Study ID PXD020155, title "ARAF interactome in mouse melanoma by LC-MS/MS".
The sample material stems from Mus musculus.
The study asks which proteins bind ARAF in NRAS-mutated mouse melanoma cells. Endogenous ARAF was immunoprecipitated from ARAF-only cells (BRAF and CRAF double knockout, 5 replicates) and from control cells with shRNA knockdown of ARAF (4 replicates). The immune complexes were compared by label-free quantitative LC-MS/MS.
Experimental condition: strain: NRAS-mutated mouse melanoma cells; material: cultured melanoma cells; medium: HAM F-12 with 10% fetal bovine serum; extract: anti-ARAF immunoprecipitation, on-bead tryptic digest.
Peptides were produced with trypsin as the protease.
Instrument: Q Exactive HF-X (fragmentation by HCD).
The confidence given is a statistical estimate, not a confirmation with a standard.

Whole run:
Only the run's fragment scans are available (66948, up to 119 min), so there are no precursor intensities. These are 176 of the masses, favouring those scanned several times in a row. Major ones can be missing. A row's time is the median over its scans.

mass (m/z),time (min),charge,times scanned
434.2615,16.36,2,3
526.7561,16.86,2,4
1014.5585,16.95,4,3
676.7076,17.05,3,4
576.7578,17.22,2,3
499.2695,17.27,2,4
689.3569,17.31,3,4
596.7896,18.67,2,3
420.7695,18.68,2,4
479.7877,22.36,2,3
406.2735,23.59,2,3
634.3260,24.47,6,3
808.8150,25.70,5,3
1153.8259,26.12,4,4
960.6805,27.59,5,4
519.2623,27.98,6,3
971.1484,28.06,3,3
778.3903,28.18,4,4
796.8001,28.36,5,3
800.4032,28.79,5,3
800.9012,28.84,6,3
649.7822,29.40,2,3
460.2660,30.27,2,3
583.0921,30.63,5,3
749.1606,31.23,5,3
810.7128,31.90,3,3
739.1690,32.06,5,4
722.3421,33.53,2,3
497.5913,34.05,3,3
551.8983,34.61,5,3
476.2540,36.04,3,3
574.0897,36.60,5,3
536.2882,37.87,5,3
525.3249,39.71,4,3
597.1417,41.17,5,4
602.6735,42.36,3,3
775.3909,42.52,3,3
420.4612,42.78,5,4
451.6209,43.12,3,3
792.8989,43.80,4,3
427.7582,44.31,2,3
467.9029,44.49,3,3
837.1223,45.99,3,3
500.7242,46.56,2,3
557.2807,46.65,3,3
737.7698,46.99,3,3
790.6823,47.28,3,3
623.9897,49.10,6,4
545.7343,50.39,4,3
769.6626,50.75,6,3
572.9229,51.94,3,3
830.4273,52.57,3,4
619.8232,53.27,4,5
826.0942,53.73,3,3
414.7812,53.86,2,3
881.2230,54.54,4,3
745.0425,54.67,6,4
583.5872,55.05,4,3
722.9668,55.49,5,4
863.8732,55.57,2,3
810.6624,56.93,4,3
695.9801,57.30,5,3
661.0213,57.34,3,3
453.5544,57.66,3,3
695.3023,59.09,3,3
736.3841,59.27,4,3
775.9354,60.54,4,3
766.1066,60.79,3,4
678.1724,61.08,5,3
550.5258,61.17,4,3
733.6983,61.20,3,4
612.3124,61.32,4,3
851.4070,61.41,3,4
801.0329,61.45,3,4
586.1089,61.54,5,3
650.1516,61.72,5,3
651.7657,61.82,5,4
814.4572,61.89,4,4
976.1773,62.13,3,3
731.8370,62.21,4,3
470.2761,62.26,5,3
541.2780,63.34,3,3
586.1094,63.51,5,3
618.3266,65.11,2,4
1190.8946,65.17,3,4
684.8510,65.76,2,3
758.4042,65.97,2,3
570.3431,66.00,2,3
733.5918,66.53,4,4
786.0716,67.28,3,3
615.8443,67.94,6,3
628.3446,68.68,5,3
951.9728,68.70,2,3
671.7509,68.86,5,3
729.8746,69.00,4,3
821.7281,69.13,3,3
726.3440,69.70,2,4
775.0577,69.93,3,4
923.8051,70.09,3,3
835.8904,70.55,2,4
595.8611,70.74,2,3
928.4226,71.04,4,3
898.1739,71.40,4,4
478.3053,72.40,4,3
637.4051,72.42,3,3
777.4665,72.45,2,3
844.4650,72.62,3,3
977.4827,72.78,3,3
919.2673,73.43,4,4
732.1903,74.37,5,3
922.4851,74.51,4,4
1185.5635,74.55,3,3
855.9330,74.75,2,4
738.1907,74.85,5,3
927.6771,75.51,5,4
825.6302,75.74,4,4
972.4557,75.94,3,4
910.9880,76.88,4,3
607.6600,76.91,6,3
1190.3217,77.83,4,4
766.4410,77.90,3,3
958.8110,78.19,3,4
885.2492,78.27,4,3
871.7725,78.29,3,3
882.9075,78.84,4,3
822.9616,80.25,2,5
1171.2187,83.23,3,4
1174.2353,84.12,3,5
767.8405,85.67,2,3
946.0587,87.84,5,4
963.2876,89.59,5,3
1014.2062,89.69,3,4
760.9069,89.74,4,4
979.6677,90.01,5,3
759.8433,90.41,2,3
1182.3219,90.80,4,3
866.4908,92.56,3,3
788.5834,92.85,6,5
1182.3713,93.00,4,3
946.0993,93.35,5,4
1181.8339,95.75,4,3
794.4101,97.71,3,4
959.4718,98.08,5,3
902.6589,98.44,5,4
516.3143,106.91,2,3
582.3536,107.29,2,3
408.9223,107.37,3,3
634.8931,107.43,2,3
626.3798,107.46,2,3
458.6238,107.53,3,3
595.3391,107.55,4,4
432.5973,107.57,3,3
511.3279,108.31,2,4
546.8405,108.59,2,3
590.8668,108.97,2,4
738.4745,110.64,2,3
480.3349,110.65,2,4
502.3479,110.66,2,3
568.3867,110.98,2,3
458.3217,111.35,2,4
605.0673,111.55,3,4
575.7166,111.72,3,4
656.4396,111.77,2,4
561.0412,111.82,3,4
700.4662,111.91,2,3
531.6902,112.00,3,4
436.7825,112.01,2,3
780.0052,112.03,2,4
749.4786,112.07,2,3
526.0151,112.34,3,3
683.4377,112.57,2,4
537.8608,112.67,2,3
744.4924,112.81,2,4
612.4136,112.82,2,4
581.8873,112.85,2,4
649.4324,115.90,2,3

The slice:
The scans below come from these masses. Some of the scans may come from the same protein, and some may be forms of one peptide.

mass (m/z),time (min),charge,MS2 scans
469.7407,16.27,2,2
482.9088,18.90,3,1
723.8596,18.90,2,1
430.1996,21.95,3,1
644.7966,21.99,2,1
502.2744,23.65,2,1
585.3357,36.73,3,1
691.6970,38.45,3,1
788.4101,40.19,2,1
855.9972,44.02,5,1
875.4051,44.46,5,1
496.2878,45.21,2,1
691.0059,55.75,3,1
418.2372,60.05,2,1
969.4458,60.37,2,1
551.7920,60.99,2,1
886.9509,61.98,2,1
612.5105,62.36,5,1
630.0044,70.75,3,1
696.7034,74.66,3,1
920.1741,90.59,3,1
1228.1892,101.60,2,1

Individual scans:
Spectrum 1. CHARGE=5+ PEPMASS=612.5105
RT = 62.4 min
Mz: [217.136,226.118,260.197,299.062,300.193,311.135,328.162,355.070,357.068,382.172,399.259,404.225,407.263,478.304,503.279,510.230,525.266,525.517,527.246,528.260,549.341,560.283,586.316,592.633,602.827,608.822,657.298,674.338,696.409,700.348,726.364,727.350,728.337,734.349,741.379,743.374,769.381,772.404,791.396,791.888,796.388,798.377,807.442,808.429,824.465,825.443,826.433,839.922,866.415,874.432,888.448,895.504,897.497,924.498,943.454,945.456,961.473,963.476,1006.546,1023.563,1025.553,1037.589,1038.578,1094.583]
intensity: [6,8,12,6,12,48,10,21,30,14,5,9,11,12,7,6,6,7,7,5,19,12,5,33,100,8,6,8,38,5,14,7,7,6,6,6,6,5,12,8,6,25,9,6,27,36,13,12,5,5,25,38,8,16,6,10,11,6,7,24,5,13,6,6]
Matched peaks: {"y10++": 608.822, "y11++ +M": 674.338, "y13++ +PH": 791.396, "y14++ +P": 839.922, "y14+++": 560.283, "y15++ +P": 888.448, "y15+++": 592.633, "b7": 874.432, "b8 +S": 961.473, "y12-NH3++": 734.349, "b8-H2O": 943.454}
Peptide: MWGRVPFSPGPAPPPHMGELDQERLTR
Posterior probability: 0.90
Probable second peptide in the scan: QAQAQFAAFLK/2 at m/z 611.83, with y2 260.197, b3 328.162, y3 407.263, y4 478.304, y5 549.341, y6 696.409, y7 824.465, y8 895.504, b9 963.476, y9 1023.563

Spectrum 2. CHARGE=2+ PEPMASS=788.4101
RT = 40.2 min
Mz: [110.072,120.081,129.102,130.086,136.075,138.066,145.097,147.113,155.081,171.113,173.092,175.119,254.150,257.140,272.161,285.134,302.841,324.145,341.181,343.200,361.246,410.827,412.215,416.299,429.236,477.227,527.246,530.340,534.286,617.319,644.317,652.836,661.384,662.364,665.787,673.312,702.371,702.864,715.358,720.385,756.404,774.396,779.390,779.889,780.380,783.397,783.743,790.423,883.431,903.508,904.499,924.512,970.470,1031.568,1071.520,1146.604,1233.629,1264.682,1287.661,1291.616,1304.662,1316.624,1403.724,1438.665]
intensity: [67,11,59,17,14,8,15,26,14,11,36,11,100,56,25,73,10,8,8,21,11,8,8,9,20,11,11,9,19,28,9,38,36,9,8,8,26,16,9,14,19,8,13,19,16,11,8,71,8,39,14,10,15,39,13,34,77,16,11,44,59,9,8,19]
Matched peaks: {"y1 +K": 147.113, "y3 +RL": 416.299, "y4 +N": 530.340, "y5 +M": 661.384, "y6 +E": 790.423, "y7 +I": 903.508, "y8 +Q": 1031.568, "y9 +D": 1146.604, "y10 +S": 1233.629, "y10++": 617.319, "y11 +A": 1304.662, "y11++": 652.836, "y12 +V": 1403.724, "y12++": 702.371, "b2 +AT": 173.092, "b3 +V": 272.161, "b4 +A": 343.200, "b7 +SDQ": 673.312, "b12": 1316.624, "b13++ +L": 715.358, "y1-H2O": 129.102, "y1-NH3": 130.086, "y11-NH3++": 644.317, "b2-H2O": 155.081, "b3-H2O": 254.150, "b5-H2O": 412.215, "b6-H2O": 527.246, "a2": 145.097, "prec-NH3++": 779.889, "internal-VA": 171.113}
Peptide: ATVASDQIEMNRLK
Posterior probability: 0.99

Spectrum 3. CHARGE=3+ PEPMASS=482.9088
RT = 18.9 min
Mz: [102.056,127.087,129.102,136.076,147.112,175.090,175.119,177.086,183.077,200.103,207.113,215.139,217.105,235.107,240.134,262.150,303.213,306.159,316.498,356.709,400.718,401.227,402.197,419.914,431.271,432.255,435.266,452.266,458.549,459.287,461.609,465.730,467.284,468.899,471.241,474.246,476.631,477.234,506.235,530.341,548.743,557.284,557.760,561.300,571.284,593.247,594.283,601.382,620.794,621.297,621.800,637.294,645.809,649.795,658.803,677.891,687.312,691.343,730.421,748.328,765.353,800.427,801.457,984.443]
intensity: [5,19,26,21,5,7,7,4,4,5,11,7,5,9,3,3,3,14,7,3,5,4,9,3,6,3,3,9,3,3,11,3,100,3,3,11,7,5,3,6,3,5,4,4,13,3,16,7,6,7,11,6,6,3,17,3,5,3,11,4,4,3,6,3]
Matched peaks: {"y1 +R": 175.119, "y2 +M": 306.159, "y4 +AE": 506.235, "y7++ +RRE": 474.246, "y9+++ +QE": 402.197, "b7++": 471.241, "b9++ +AE": 571.284, "y7-NH3++": 465.730, "y9-NH3++": 594.283, "y10-NH3++": 658.803, "a2": 215.139, "prec-NH3+++": 477.234, "immonium E": 102.056}
Peptide: LEQERREAEMR
Posterior probability: 0.90

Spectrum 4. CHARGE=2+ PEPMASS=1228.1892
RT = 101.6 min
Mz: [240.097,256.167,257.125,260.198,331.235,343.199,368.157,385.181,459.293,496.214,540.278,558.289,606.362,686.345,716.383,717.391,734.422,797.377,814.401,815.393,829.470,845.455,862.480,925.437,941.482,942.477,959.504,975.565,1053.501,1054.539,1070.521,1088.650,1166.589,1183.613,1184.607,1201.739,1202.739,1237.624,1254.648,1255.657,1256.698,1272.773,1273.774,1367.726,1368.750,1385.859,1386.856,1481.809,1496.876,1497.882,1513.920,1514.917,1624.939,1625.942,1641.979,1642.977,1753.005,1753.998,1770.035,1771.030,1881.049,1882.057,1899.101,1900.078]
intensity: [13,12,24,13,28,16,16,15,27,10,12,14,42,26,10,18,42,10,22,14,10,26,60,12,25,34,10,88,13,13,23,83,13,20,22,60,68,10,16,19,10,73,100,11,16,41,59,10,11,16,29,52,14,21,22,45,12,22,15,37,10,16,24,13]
Matched peaks: {"y2 +LK": 260.198, "y3 +A": 331.235, "y4 +Q": 459.293, "y5 +F": 606.362, "y6 +Q": 734.422, "y7 +Q": 862.480, "y8 +L": 975.565, "y9 +L": 1088.650, "y10 +L": 1201.739, "y11 +A": 1272.773, "y12 +L": 1385.859, "y13 +Q": 1513.920, "y14 +Q": 1641.979, "y15 +Q": 1770.035, "b3 +AAL": 256.167, "b4 +S": 343.199, "b6 +SQ": 558.289, "b7 +Q": 686.345, "b8 +Q": 814.401, "b9 +Q": 942.477, "b10 +Q": 1070.521, "b11 +L": 1183.613, "b12 +A": 1254.648, "b13 +L": 1367.726, "y6-NH3": 717.391, "y7-NH3": 845.455, "y13-NH3": 1496.876, "y14-NH3": 1624.939, "y15-NH3": 1753.005, "y16-NH3": 1881.049, "b6-H2O": 540.278, "b8-NH3": 797.377, "b9-NH3": 925.437, "b10-NH3": 1053.501, "b11-NH3": 1166.589, "b12-NH3": 1237.624, "internal-QQ": 257.125, "internal-QQQ": 385.181, "b11 M+1": 1184.607, "y10 M+1": 1202.739, "b12 M+1": 1255.657, "y11 M+1": 1273.774, "y12 M+1": 1386.856, "y13-NH3 M+1": 1497.882, "y13 M+1": 1514.917, "y14-NH3 M+1": 1625.942, "y15-NH3 M+1": 1753.998, "y16-NH3 M+1": 1882.057}
Peptide: AALSSQQQQQLALLLQQFQALK
Posterior probability: 0.99

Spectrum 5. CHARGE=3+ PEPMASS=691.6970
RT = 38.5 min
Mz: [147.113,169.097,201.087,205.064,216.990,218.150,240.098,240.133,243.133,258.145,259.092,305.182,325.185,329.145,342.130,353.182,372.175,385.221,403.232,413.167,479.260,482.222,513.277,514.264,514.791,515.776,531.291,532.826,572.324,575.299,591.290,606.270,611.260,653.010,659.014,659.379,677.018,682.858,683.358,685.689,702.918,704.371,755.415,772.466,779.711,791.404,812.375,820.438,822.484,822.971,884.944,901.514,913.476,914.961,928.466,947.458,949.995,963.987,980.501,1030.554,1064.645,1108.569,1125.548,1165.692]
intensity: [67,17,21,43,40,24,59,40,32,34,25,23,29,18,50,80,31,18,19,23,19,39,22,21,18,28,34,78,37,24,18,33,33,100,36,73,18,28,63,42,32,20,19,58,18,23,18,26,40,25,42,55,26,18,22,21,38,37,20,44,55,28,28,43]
Matched peaks: {"y1 +K": 147.113, "y2 +A": 218.150, "y3 +S": 305.182, "b16++": 820.438, "b17++ +E": 884.944, "b18++ +S": 928.466, "b19++ +A": 963.987, "prec-H2O+++": 685.689}
Peptide: TSSTSRPASLPRVPAMESAK
Posterior probability: 0.60
Also possible: other (0.40)

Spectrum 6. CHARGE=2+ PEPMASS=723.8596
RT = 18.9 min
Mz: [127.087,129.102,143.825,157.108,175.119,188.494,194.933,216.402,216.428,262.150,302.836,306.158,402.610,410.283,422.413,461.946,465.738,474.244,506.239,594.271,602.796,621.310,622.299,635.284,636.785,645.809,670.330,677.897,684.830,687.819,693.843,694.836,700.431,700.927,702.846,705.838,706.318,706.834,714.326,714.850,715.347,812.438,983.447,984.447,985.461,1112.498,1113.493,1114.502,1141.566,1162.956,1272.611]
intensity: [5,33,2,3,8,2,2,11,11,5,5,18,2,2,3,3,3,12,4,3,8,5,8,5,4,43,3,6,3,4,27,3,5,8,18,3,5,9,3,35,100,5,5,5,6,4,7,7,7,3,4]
The same neutral mass as scan 3, in a different charge state and at about the same time. The peaks in common include scan 3's y1, y2, y4 and y7++.
Matched peaks: {"y1 +R": 175.119, "y2 +M": 306.158, "y4 +AE": 506.239, "y5 +E": 635.284, "y7++ +RR": 474.244, "y9++ +QE": 602.796, "b6": 812.438, "b9 +EAE": 1141.566, "b10 +M": 1272.611, "y1-H2O": 157.108, "y7-NH3++": 465.738, "prec-H2O++": 714.850, "prec-NH3++": 715.347}
Peptide: LEQERREAEMR
Posterior probability: 0.98

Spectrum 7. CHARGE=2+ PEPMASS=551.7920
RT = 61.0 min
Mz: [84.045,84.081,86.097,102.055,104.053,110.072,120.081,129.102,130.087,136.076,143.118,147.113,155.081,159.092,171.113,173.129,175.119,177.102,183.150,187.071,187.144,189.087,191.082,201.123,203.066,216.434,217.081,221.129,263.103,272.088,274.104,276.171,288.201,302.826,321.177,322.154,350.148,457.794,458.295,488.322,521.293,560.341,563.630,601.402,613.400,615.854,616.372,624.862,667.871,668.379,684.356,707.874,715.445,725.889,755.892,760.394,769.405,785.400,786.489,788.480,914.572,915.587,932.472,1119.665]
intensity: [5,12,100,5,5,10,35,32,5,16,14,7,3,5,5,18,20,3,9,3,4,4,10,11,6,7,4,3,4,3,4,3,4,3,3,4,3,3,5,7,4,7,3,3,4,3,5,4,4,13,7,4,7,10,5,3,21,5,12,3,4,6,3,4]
Matched peaks: {"y1 +K": 147.113, "y3 +SS": 321.177, "y5 +SL": 521.293, "y6 +Y": 684.356, "y7 +T": 785.400, "y8 +F": 932.472, "b2 +GL": 171.113, "y1-H2O": 129.102, "y1-NH3": 130.087, "a2": 143.118, "immonium K-NH3": 84.081, "immonium L/I": 86.097, "immonium F": 120.081, "immonium Y": 136.076}
Peptide: GLFTYSLSSK
Posterior probability: 0.99
Probable second peptide in the scan: ISDSEGFKANLSLLR/3 at m/z 550.63, with y1 175.119, b2 201.123, y2 288.201, y4 488.322, y5 601.402, y6 715.445, y8 914.572

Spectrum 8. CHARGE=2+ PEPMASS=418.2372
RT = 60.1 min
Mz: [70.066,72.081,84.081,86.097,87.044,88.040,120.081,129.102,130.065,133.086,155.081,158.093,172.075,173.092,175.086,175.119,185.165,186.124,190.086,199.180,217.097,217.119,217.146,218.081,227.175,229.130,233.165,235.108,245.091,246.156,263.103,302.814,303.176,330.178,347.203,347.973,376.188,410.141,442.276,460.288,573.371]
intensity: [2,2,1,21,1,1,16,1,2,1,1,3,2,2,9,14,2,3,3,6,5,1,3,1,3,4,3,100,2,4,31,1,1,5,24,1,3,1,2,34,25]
Matched peaks: {"y1 +R": 175.119, "y2 +A": 246.156, "y3 +T": 347.203, "y4 +L": 460.288, "y5 +L": 573.371, "b2 +DF": 263.103, "b3 +L": 376.188, "y1-NH3": 158.093, "y2-NH3": 229.130, "y3-NH3": 330.178, "y4-H2O": 442.276, "b2-H2O": 245.091, "a1": 88.040, "a2": 235.108, "internal-TA-H2O": 155.081, "internal-TA": 173.092, "internal-LL-CO": 199.180, "internal-LL": 227.175, "immonium L/I": 86.097, "immonium F": 120.081}
Peptide: DFLLTAR
Posterior probability: 0.95

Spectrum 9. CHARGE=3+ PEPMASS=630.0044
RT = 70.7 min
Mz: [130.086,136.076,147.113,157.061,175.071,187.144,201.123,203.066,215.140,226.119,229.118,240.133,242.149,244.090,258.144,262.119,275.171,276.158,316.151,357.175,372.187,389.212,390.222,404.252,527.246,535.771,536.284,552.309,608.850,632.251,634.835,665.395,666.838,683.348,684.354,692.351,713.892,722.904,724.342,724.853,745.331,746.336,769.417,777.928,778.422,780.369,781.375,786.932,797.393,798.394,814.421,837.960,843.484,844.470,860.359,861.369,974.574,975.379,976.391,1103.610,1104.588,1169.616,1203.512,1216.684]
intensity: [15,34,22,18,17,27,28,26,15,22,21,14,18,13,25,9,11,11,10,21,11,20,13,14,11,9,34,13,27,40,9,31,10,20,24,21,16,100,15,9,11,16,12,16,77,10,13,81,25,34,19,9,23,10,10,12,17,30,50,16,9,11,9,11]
Matched peaks: {"y1 +K": 147.113, "y2 +E": 276.158, "y3 +K": 404.252, "y8": 974.574, "y9 +E": 1103.610, "y9++": 552.309, "y10 +L": 1216.684, "y10++": 608.850, "y11++ +L": 665.395, "y12++ +D": 722.904, "y13++ +Q": 786.932, "y14++ +I": 843.484, "b2 +SD": 203.066, "b3 +I": 316.151, "y1-NH3": 130.086, "y2-H2O": 258.144, "y12-H2O++": 713.892, "y13-H2O++": 777.928, "y13-NH3++": 778.422, "a2": 175.071, "internal-DI-CO": 201.123, "internal-DI": 229.118, "internal-IQ": 242.149, "internal-DIQ": 357.175}
Peptide: SDIQDLLESVRLDKEK
Posterior probability: 0.99

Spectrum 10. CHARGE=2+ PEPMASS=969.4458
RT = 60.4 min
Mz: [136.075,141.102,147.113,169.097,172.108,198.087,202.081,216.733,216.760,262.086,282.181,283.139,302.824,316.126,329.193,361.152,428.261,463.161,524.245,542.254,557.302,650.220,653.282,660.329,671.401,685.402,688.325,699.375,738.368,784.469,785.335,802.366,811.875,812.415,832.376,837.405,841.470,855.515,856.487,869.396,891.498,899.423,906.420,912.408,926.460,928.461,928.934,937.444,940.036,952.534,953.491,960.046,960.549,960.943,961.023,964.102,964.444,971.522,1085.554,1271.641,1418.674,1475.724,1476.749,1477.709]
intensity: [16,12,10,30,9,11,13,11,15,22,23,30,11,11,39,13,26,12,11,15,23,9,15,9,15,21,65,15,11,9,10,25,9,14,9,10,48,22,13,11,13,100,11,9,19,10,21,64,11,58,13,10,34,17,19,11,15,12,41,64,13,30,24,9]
Matched peaks: {"y3 +GPR": 329.193, "y4 +V": 428.261, "y5 +E": 557.302, "y6 +K": 685.402, "y7 +V": 784.469, "y8 +A": 855.515, "y10 +DD": 1085.554, "y11 +W": 1271.641, "y13 +GF": 1475.724, "y13++": 738.368, "y14++ +M(ox)": 811.875, "y16++ +SN": 912.408, "b2 +NS": 202.081, "b3 +N": 316.126, "b4 +M(ox)": 463.161, "y9-H2O": 952.534, "y9-NH3": 953.491, "b6-NH3": 650.220, "prec-CH4SO++": 937.444, "prec-NH3++": 960.943}
Peptide: NSNM(ox)GFWDDAVKEVGPR
Posterior probability: 0.99

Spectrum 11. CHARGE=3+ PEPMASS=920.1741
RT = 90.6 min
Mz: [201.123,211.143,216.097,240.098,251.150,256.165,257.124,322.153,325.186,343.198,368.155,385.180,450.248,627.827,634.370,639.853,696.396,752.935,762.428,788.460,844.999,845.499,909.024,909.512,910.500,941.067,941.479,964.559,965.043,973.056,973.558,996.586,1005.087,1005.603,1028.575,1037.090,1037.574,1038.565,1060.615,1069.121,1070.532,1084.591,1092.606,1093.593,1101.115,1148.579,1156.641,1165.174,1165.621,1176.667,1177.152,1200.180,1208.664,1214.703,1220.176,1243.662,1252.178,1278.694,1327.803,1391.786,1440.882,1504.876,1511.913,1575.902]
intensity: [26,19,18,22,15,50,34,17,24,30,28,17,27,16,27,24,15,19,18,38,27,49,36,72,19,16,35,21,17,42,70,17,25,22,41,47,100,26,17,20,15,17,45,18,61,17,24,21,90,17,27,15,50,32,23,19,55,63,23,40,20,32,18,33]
Relative to scan 4, the neutral mass is about 303.14 Da heavier. Shared peaks include that scan's b3, b4 and b10. Shifted by that mass: scan 4's y3 to 634.370 (y5 here), y4 to 762.428 (y6 here), y5 to 909.512 (y7 here), y6 to 1037.574 (y8 here), y7 to 1165.621 (y9 here).
Matched peaks: {"y2 +M(ox)R": 322.153, "y3 +K": 450.248, "y5 +AL": 634.370, "y6 +Q": 762.428, "y7 +F": 909.512, "y8 +Q": 1037.574, "y9 +Q": 1165.621, "y10 +L": 1278.694, "y10++": 639.853, "y11 +L": 1391.786, "y11++": 696.396, "y12 +L": 1504.876, "y12++": 752.935, "y13 +A": 1575.902, "y13++": 788.460, "y14++ +L": 844.999, "y15++ +Q": 909.024, "y16++ +Q": 973.056, "y17++ +Q": 1037.090, "y18++ +Q": 1101.115, "y20++ +SQ": 1208.664, "y21++ +S": 1252.178, "b3 +AAL": 256.165, "b4 +S": 343.198, "b10": 1070.532, "y7-CH4SO": 845.499, "y8-CH4SO": 973.558, "y9-NH3": 1148.579, "y10-CH4SO": 1214.703, "y13-CH4SO": 1511.913, "y16-NH3++": 964.559, "y17-CH4SO++": 1005.087, "y17-NH3++": 1028.575, "y18-CH4SO++": 1069.121, "y18-NH3++": 1092.606, "y19-NH3++": 1156.641, "y20-CH4SO++": 1176.667, "y21-CH4SO++": 1220.176, "y21-NH3++": 1243.662, "b4-H2O": 325.186, "internal-LS": 201.123, "internal-SQ": 216.097, "internal-QQ": 257.124}
Peptide: AALSSQQQQQLALLLQQFQALKM(ox)R
Posterior probability: 0.99

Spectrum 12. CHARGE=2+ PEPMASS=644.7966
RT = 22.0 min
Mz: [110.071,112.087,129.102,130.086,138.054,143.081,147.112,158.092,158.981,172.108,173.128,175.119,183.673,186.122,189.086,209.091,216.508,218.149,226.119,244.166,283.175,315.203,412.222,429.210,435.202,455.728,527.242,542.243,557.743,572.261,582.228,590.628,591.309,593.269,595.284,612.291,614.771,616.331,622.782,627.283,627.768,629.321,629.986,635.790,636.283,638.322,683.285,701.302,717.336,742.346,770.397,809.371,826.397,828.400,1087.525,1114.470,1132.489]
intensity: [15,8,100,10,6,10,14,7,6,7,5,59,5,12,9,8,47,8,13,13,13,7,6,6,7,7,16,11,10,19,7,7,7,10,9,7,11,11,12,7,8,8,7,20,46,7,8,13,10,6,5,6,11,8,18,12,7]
Matched peaks: {"y1 +R": 175.119, "y3 +ME": 435.202, "y4 +H": 572.261, "y5 +E": 701.302, "y6++ +R": 429.210, "b2 +ST": 189.086, "b6": 717.336, "b9 +HME": 1114.470, "b9++": 557.743, "y1-NH3": 158.092, "y5-H2O": 683.285, "y8-NH3++": 542.243, "prec-H2O++": 635.790, "prec-NH3++": 636.283, "immonium H": 110.071, "immonium R-NH3": 112.087}
Peptide: STGWREHMER
Posterior probability: 0.99

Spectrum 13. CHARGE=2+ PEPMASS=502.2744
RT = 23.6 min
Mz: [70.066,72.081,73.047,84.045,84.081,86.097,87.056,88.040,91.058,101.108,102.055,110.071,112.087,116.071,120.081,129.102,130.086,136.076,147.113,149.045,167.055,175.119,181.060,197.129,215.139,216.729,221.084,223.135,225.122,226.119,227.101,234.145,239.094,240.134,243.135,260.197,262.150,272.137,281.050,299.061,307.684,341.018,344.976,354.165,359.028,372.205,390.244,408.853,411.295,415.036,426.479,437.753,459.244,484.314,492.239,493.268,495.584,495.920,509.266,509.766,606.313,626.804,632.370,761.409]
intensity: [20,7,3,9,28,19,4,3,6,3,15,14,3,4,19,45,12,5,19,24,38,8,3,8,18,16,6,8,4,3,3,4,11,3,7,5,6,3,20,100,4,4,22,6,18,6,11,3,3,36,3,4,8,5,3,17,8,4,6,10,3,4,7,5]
Matched peaks: {"y1 +R": 175.119, "y2 +S": 262.150, "y3 +K": 390.244, "y5 +EI": 632.370, "y6 +E": 761.409, "y7++ +L": 437.753, "b2 +EL": 243.135, "y5-H2O++": 307.684, "y6-H2O++": 372.205, "b2-H2O": 225.122, "b3-H2O": 354.165, "a1": 102.055, "a2": 215.139, "prec-H2O++": 493.268, "immonium E-H2O": 84.045, "immonium K-NH3": 84.081, "immonium L/I": 86.097, "immonium K": 101.108, "immonium R-NH3": 112.087}
Peptide: ELEEIKSR
Posterior probability: 0.99

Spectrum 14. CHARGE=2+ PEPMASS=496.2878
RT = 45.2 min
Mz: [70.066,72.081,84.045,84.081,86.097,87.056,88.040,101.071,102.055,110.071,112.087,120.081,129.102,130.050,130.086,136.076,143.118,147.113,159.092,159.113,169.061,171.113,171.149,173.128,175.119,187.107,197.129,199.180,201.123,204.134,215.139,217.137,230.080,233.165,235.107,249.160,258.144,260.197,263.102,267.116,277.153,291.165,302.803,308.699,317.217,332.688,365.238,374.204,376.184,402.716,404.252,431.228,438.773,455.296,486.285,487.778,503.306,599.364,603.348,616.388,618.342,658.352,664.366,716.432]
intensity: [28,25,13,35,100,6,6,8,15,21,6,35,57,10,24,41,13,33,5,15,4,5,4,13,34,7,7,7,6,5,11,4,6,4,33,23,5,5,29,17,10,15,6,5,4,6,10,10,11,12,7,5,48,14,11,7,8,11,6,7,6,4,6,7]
Against scan 8, this peptide measures about 156.10 Da heavier. Recurring here: that scan's b2, b3 and y1. Shifted by that mass: scan 8's y3 to 503.306 (y4 here), y4 to 616.388 (y5 here).
Matched peaks: {"y1 +R": 175.119, "y4 +TAR": 503.306, "y5 +L": 616.388, "y5++": 308.699, "y6++ +L": 365.238, "y7++ +F": 438.773, "b2 +DF": 263.102, "b3 +L": 376.184, "y4-NH3": 486.285, "y5-NH3": 599.364, "a1": 88.040, "a2": 235.107, "prec-NH3++": 487.778, "immonium L/I": 86.097, "immonium R-NH3": 112.087, "immonium F": 120.081}
Peptide: DFLLTARR
Posterior probability: 0.98

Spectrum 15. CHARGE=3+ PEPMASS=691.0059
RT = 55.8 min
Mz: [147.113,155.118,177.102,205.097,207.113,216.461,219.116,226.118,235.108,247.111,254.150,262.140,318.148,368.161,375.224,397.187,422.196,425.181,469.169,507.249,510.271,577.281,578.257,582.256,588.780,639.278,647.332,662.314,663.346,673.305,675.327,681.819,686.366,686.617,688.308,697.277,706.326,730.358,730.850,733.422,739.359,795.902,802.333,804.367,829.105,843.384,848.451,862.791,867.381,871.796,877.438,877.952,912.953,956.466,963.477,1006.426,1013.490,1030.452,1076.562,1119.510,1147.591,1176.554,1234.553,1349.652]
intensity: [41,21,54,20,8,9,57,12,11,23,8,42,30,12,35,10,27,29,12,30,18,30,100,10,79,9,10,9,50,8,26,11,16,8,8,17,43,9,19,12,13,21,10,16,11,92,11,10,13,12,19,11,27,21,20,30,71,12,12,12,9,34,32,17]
Matched peaks: {"y1 +K": 147.113, "y6": 733.422, "y7 +D": 848.451, "y8 +D": 963.477, "y9 +L": 1076.562, "y10 +A": 1147.591, "y12 +DS": 1349.652, "y12++": 675.327, "y13++ +Q": 739.359, "y14++ +L": 795.902, "y15++ +Y": 877.438, "y16++ +A": 912.953, "b2 +M(ox)V": 247.111, "b3 +A": 318.148, "y13-H2O++": 730.358, "y13-NH3++": 730.850, "b3-CH4SO": 254.150, "a2": 219.116}
Peptide: M(ox)VAYLQDSALDDERLTSK
Posterior probability: 0.99

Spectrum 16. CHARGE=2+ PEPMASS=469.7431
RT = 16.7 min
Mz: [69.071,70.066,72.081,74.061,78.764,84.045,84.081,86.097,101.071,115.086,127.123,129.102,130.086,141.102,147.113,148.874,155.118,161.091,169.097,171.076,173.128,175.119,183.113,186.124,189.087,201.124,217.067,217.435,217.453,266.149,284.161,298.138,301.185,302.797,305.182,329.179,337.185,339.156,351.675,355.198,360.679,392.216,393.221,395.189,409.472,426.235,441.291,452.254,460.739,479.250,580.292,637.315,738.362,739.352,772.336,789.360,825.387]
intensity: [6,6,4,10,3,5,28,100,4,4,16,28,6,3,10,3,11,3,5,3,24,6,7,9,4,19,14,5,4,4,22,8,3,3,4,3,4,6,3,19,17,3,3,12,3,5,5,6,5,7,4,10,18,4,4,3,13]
Matched peaks: {"y1 +K": 147.113, "y3 +SA": 305.182, "y4 +S": 392.216, "y5 +S": 479.250, "y6 +T": 580.292, "y7 +G": 637.315, "y8 +T": 738.362, "y9 +S": 825.387, "b2 +IS": 201.124, "y1-H2O": 129.102, "y1-NH3": 130.086, "y8-H2O++": 360.679, "b2-H2O": 183.113, "b3-H2O": 284.161, "a2": 173.128, "prec-H2O++": 460.739, "internal-ST-CO": 161.091, "internal-ST-H2O": 171.076, "internal-ST": 189.087, "immonium T": 74.061, "immonium K-NH3": 84.081, "immonium L/I": 86.097}
Peptide: ISTGTSSSAK
Posterior probability: 0.99

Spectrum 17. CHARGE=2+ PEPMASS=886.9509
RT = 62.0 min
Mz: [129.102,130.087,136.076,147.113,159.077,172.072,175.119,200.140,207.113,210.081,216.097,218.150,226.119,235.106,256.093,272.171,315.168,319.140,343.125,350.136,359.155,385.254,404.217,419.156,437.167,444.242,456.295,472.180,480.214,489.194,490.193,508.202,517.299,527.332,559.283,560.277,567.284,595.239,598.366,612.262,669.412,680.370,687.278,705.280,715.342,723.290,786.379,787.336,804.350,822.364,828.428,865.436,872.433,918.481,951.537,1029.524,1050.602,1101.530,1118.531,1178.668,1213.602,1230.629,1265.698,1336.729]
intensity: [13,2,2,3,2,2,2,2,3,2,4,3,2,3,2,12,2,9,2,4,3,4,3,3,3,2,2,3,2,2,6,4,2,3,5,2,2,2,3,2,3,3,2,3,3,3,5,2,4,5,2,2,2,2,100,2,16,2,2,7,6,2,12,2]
Matched peaks: {"y1 +R": 175.119, "y2 +P": 272.171, "y3 +I": 385.254, "y4 +A": 456.295, "y5 +A": 527.332, "y6 +A": 598.366, "y7 +A": 669.412, "y10 +PNA": 951.537, "y11 +V": 1050.602, "y12 +Q": 1178.668, "y13 +S": 1265.698, "y14 +A": 1336.729, "b2 +SF": 235.106, "b3 +D": 350.136, "b4 +S": 437.167, "b5 +A": 508.202, "b6 +S": 595.239, "b7 +Q": 723.290, "b8 +V": 822.364, "y11-NH3++": 517.299, "b4-H2O": 419.156, "b5-H2O": 490.193, "b7-H2O": 705.280, "b8-H2O": 804.350, "a2": 207.113, "internal-SA": 159.077, "internal-SQ": 216.097, "internal-SQV": 315.168}
Peptide: SFDSASQVPNAAAAAIPR
Posterior probability: 0.99

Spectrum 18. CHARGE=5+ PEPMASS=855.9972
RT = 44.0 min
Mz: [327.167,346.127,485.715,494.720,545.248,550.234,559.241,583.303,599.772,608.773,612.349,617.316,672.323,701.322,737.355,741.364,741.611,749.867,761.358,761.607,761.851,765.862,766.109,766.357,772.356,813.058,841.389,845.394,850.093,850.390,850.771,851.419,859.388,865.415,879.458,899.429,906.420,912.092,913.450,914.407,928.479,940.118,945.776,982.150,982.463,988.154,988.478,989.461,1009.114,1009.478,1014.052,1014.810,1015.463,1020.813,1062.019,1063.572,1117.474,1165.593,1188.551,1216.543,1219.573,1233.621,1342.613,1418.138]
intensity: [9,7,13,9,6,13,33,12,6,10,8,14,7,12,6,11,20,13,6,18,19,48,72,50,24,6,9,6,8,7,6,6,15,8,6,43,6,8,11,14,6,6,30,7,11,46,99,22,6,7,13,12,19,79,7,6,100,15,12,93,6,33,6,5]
Matched peaks: no ion series assigned
Peptide: not identified

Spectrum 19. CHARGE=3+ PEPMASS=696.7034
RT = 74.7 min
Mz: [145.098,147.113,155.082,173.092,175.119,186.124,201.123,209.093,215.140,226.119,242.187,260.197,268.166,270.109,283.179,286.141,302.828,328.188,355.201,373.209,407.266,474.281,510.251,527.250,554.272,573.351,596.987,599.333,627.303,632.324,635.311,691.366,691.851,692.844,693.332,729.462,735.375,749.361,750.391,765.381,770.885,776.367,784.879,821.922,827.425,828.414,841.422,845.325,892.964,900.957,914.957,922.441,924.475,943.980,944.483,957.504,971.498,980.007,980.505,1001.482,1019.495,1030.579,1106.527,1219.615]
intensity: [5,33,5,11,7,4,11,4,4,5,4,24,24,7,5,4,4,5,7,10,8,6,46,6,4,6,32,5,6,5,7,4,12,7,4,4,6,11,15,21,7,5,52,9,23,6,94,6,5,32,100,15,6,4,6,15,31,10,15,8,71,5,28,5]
Matched peaks: {"y1 +K": 147.113, "y2 +L": 260.197, "y3 +F": 407.266, "y14+++": 596.987, "b10++": 627.303, "b12++ +ML": 749.361, "b13++ +A": 784.879, "b14++ +L": 841.422, "b15++ +F": 914.957, "b16++ +L": 971.498, "y2-H2O": 242.187, "y15-NH3++": 943.980, "b13-NH3++": 776.367, "y15-NH3++ M+1": 944.483}
Peptide: LADYRYGREEMLALFLK
Posterior probability: 0.90

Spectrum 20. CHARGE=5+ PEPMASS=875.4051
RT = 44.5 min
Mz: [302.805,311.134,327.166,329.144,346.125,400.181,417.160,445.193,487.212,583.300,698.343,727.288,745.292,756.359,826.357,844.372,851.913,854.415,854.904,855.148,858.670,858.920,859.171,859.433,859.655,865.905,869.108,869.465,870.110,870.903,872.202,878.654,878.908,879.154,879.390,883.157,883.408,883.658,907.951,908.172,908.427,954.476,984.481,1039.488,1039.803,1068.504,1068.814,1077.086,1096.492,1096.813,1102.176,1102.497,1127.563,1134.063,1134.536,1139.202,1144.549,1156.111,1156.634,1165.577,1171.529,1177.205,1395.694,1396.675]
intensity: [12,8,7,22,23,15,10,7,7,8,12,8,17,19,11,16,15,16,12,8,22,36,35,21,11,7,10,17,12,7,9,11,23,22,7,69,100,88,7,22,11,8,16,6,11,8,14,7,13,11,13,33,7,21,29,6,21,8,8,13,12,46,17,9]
Matched peaks: no ion series assigned
Peptide: not identified

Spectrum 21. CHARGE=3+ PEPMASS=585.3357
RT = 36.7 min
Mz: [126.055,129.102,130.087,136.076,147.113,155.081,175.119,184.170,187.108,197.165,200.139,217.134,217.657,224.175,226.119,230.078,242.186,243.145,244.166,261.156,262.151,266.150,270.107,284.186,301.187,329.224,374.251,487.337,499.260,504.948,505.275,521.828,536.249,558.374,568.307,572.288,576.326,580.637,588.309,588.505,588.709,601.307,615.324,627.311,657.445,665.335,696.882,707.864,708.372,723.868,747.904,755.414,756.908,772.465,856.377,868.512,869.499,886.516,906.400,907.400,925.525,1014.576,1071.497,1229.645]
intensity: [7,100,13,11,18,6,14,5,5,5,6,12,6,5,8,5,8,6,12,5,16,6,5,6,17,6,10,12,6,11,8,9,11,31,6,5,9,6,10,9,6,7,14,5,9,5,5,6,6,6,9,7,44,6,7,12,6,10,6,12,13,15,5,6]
Matched peaks: {"y1 +R": 175.119, "y3 +AK": 374.251, "y4 +L": 487.337, "y5 +A": 558.374, "y6 +V": 657.445, "y6++": 329.224, "y7 +D": 772.465, "y8 +N": 886.516, "y10 +GA": 1014.576, "y12 +SQ": 1229.645, "y12++": 615.324, "y14++ +SV": 708.372, "y15++ +P": 756.908, "b2 +KL": 242.186, "y8-H2O": 868.512, "y8-NH3": 869.499, "y15-H2O++": 747.904, "b2-H2O": 224.175}
Peptide: KLPSVSQGANDVALAKR
Posterior probability: 0.99

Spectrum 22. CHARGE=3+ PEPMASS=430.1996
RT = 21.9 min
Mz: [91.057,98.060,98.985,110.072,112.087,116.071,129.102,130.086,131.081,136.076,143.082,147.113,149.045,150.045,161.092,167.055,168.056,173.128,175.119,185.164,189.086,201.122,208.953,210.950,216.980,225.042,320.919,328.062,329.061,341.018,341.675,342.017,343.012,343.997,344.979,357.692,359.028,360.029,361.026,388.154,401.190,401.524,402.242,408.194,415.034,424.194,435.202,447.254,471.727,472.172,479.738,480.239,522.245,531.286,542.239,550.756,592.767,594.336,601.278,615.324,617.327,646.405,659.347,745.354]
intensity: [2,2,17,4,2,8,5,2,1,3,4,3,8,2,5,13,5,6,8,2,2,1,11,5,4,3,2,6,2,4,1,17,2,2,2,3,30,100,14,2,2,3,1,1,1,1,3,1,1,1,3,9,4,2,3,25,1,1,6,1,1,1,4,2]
The same neutral mass as scan 12, in a different charge state and at about the same time. Shared peaks include scan 12's b2, y1 and y3.
Matched peaks: {"y1 +R": 175.119, "y3 +ME": 435.202, "y7++": 522.245, "y8++ +G": 550.756, "y9++ +T": 601.278, "y9+++": 401.190, "b2 +ST": 189.086, "y8-NH3++": 542.239, "y9-NH3++": 592.767, "a2": 161.092, "prec-H2O+++": 424.194, "immonium H": 110.072, "immonium R-NH3": 112.087, "y9+++ M+1": 401.524}
Peptide: STGWREHMER
Posterior probability: 0.99

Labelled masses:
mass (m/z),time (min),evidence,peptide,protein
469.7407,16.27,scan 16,ISTGTSSSAK,Specc1l
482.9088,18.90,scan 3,LEQERREAEMR,Gigyf2
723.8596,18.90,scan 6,LEQERREAEMR,Gigyf2
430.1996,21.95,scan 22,STGWREHMER,Gigyf2
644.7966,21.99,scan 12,STGWREHMER,Gigyf2
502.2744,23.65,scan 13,ELEEIKSR,Specc1l
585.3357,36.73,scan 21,KLPSVSQGANDVALAKR,Specc1l
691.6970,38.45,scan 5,TSSTSRPASLPRVPAMESAK (uncertain),"Specc1l, if the peptide is right"
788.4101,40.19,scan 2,ATVASDQIEMNRLK,Specc1l
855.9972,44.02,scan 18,no label,-
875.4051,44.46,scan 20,no label,-
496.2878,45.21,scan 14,DFLLTARR,Rpl38
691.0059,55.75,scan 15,M(ox)VAYLQDSALDDERLTSK,Gigyf2
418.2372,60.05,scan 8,DFLLTAR,Rpl38
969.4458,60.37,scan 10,NSNM(ox)GFWDDAVKEVGPR,Gigyf2
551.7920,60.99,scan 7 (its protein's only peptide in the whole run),GLFTYSLSSK,Fzr1 (rests on one peptide)
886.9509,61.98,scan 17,SFDSASQVPNAAAAAIPR,Specc1l
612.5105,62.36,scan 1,MWGRVPFSPGPAPPPHMGELDQERLTR,Gigyf2
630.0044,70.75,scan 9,SDIQDLLESVRLDKEK,Specc1l
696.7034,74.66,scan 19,LADYRYGREEMLALFLK,Gigyf2
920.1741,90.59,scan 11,AALSSQQQQQLALLLQQFQALKM(ox)R,Gigyf2
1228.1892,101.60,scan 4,AALSSQQQQQLALLLQQFQALK,Gigyf2

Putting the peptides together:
- Scans 1, 3, 4, 6, 10, 11, 12, 15, 19 and 22: 8 peptides of GRB10-interacting GYF protein 2 (Gigyf2, Q6Y7W8). These scans cover residues 38-54, 243-252, 499-516, 587-613, 647-670, 738-748 and 1079-1095 of its 1291 residues.
- Scans 2, 9, 13, 16, 17 and 21: 6 peptides of Cytospin-A (Specc1l, Q2KN98). These scans cover residues 100-109, 137-153, 568-581, 604-619, 792-799 and 848-865 of its 1118 residues. Scan 5 may belong here too.
- Scans 8 and 14: 2 peptides of Large ribosomal subunit protein eL38 (Rpl38, Q9JJI8). These scans cover residues 10-17 of its 70 residues.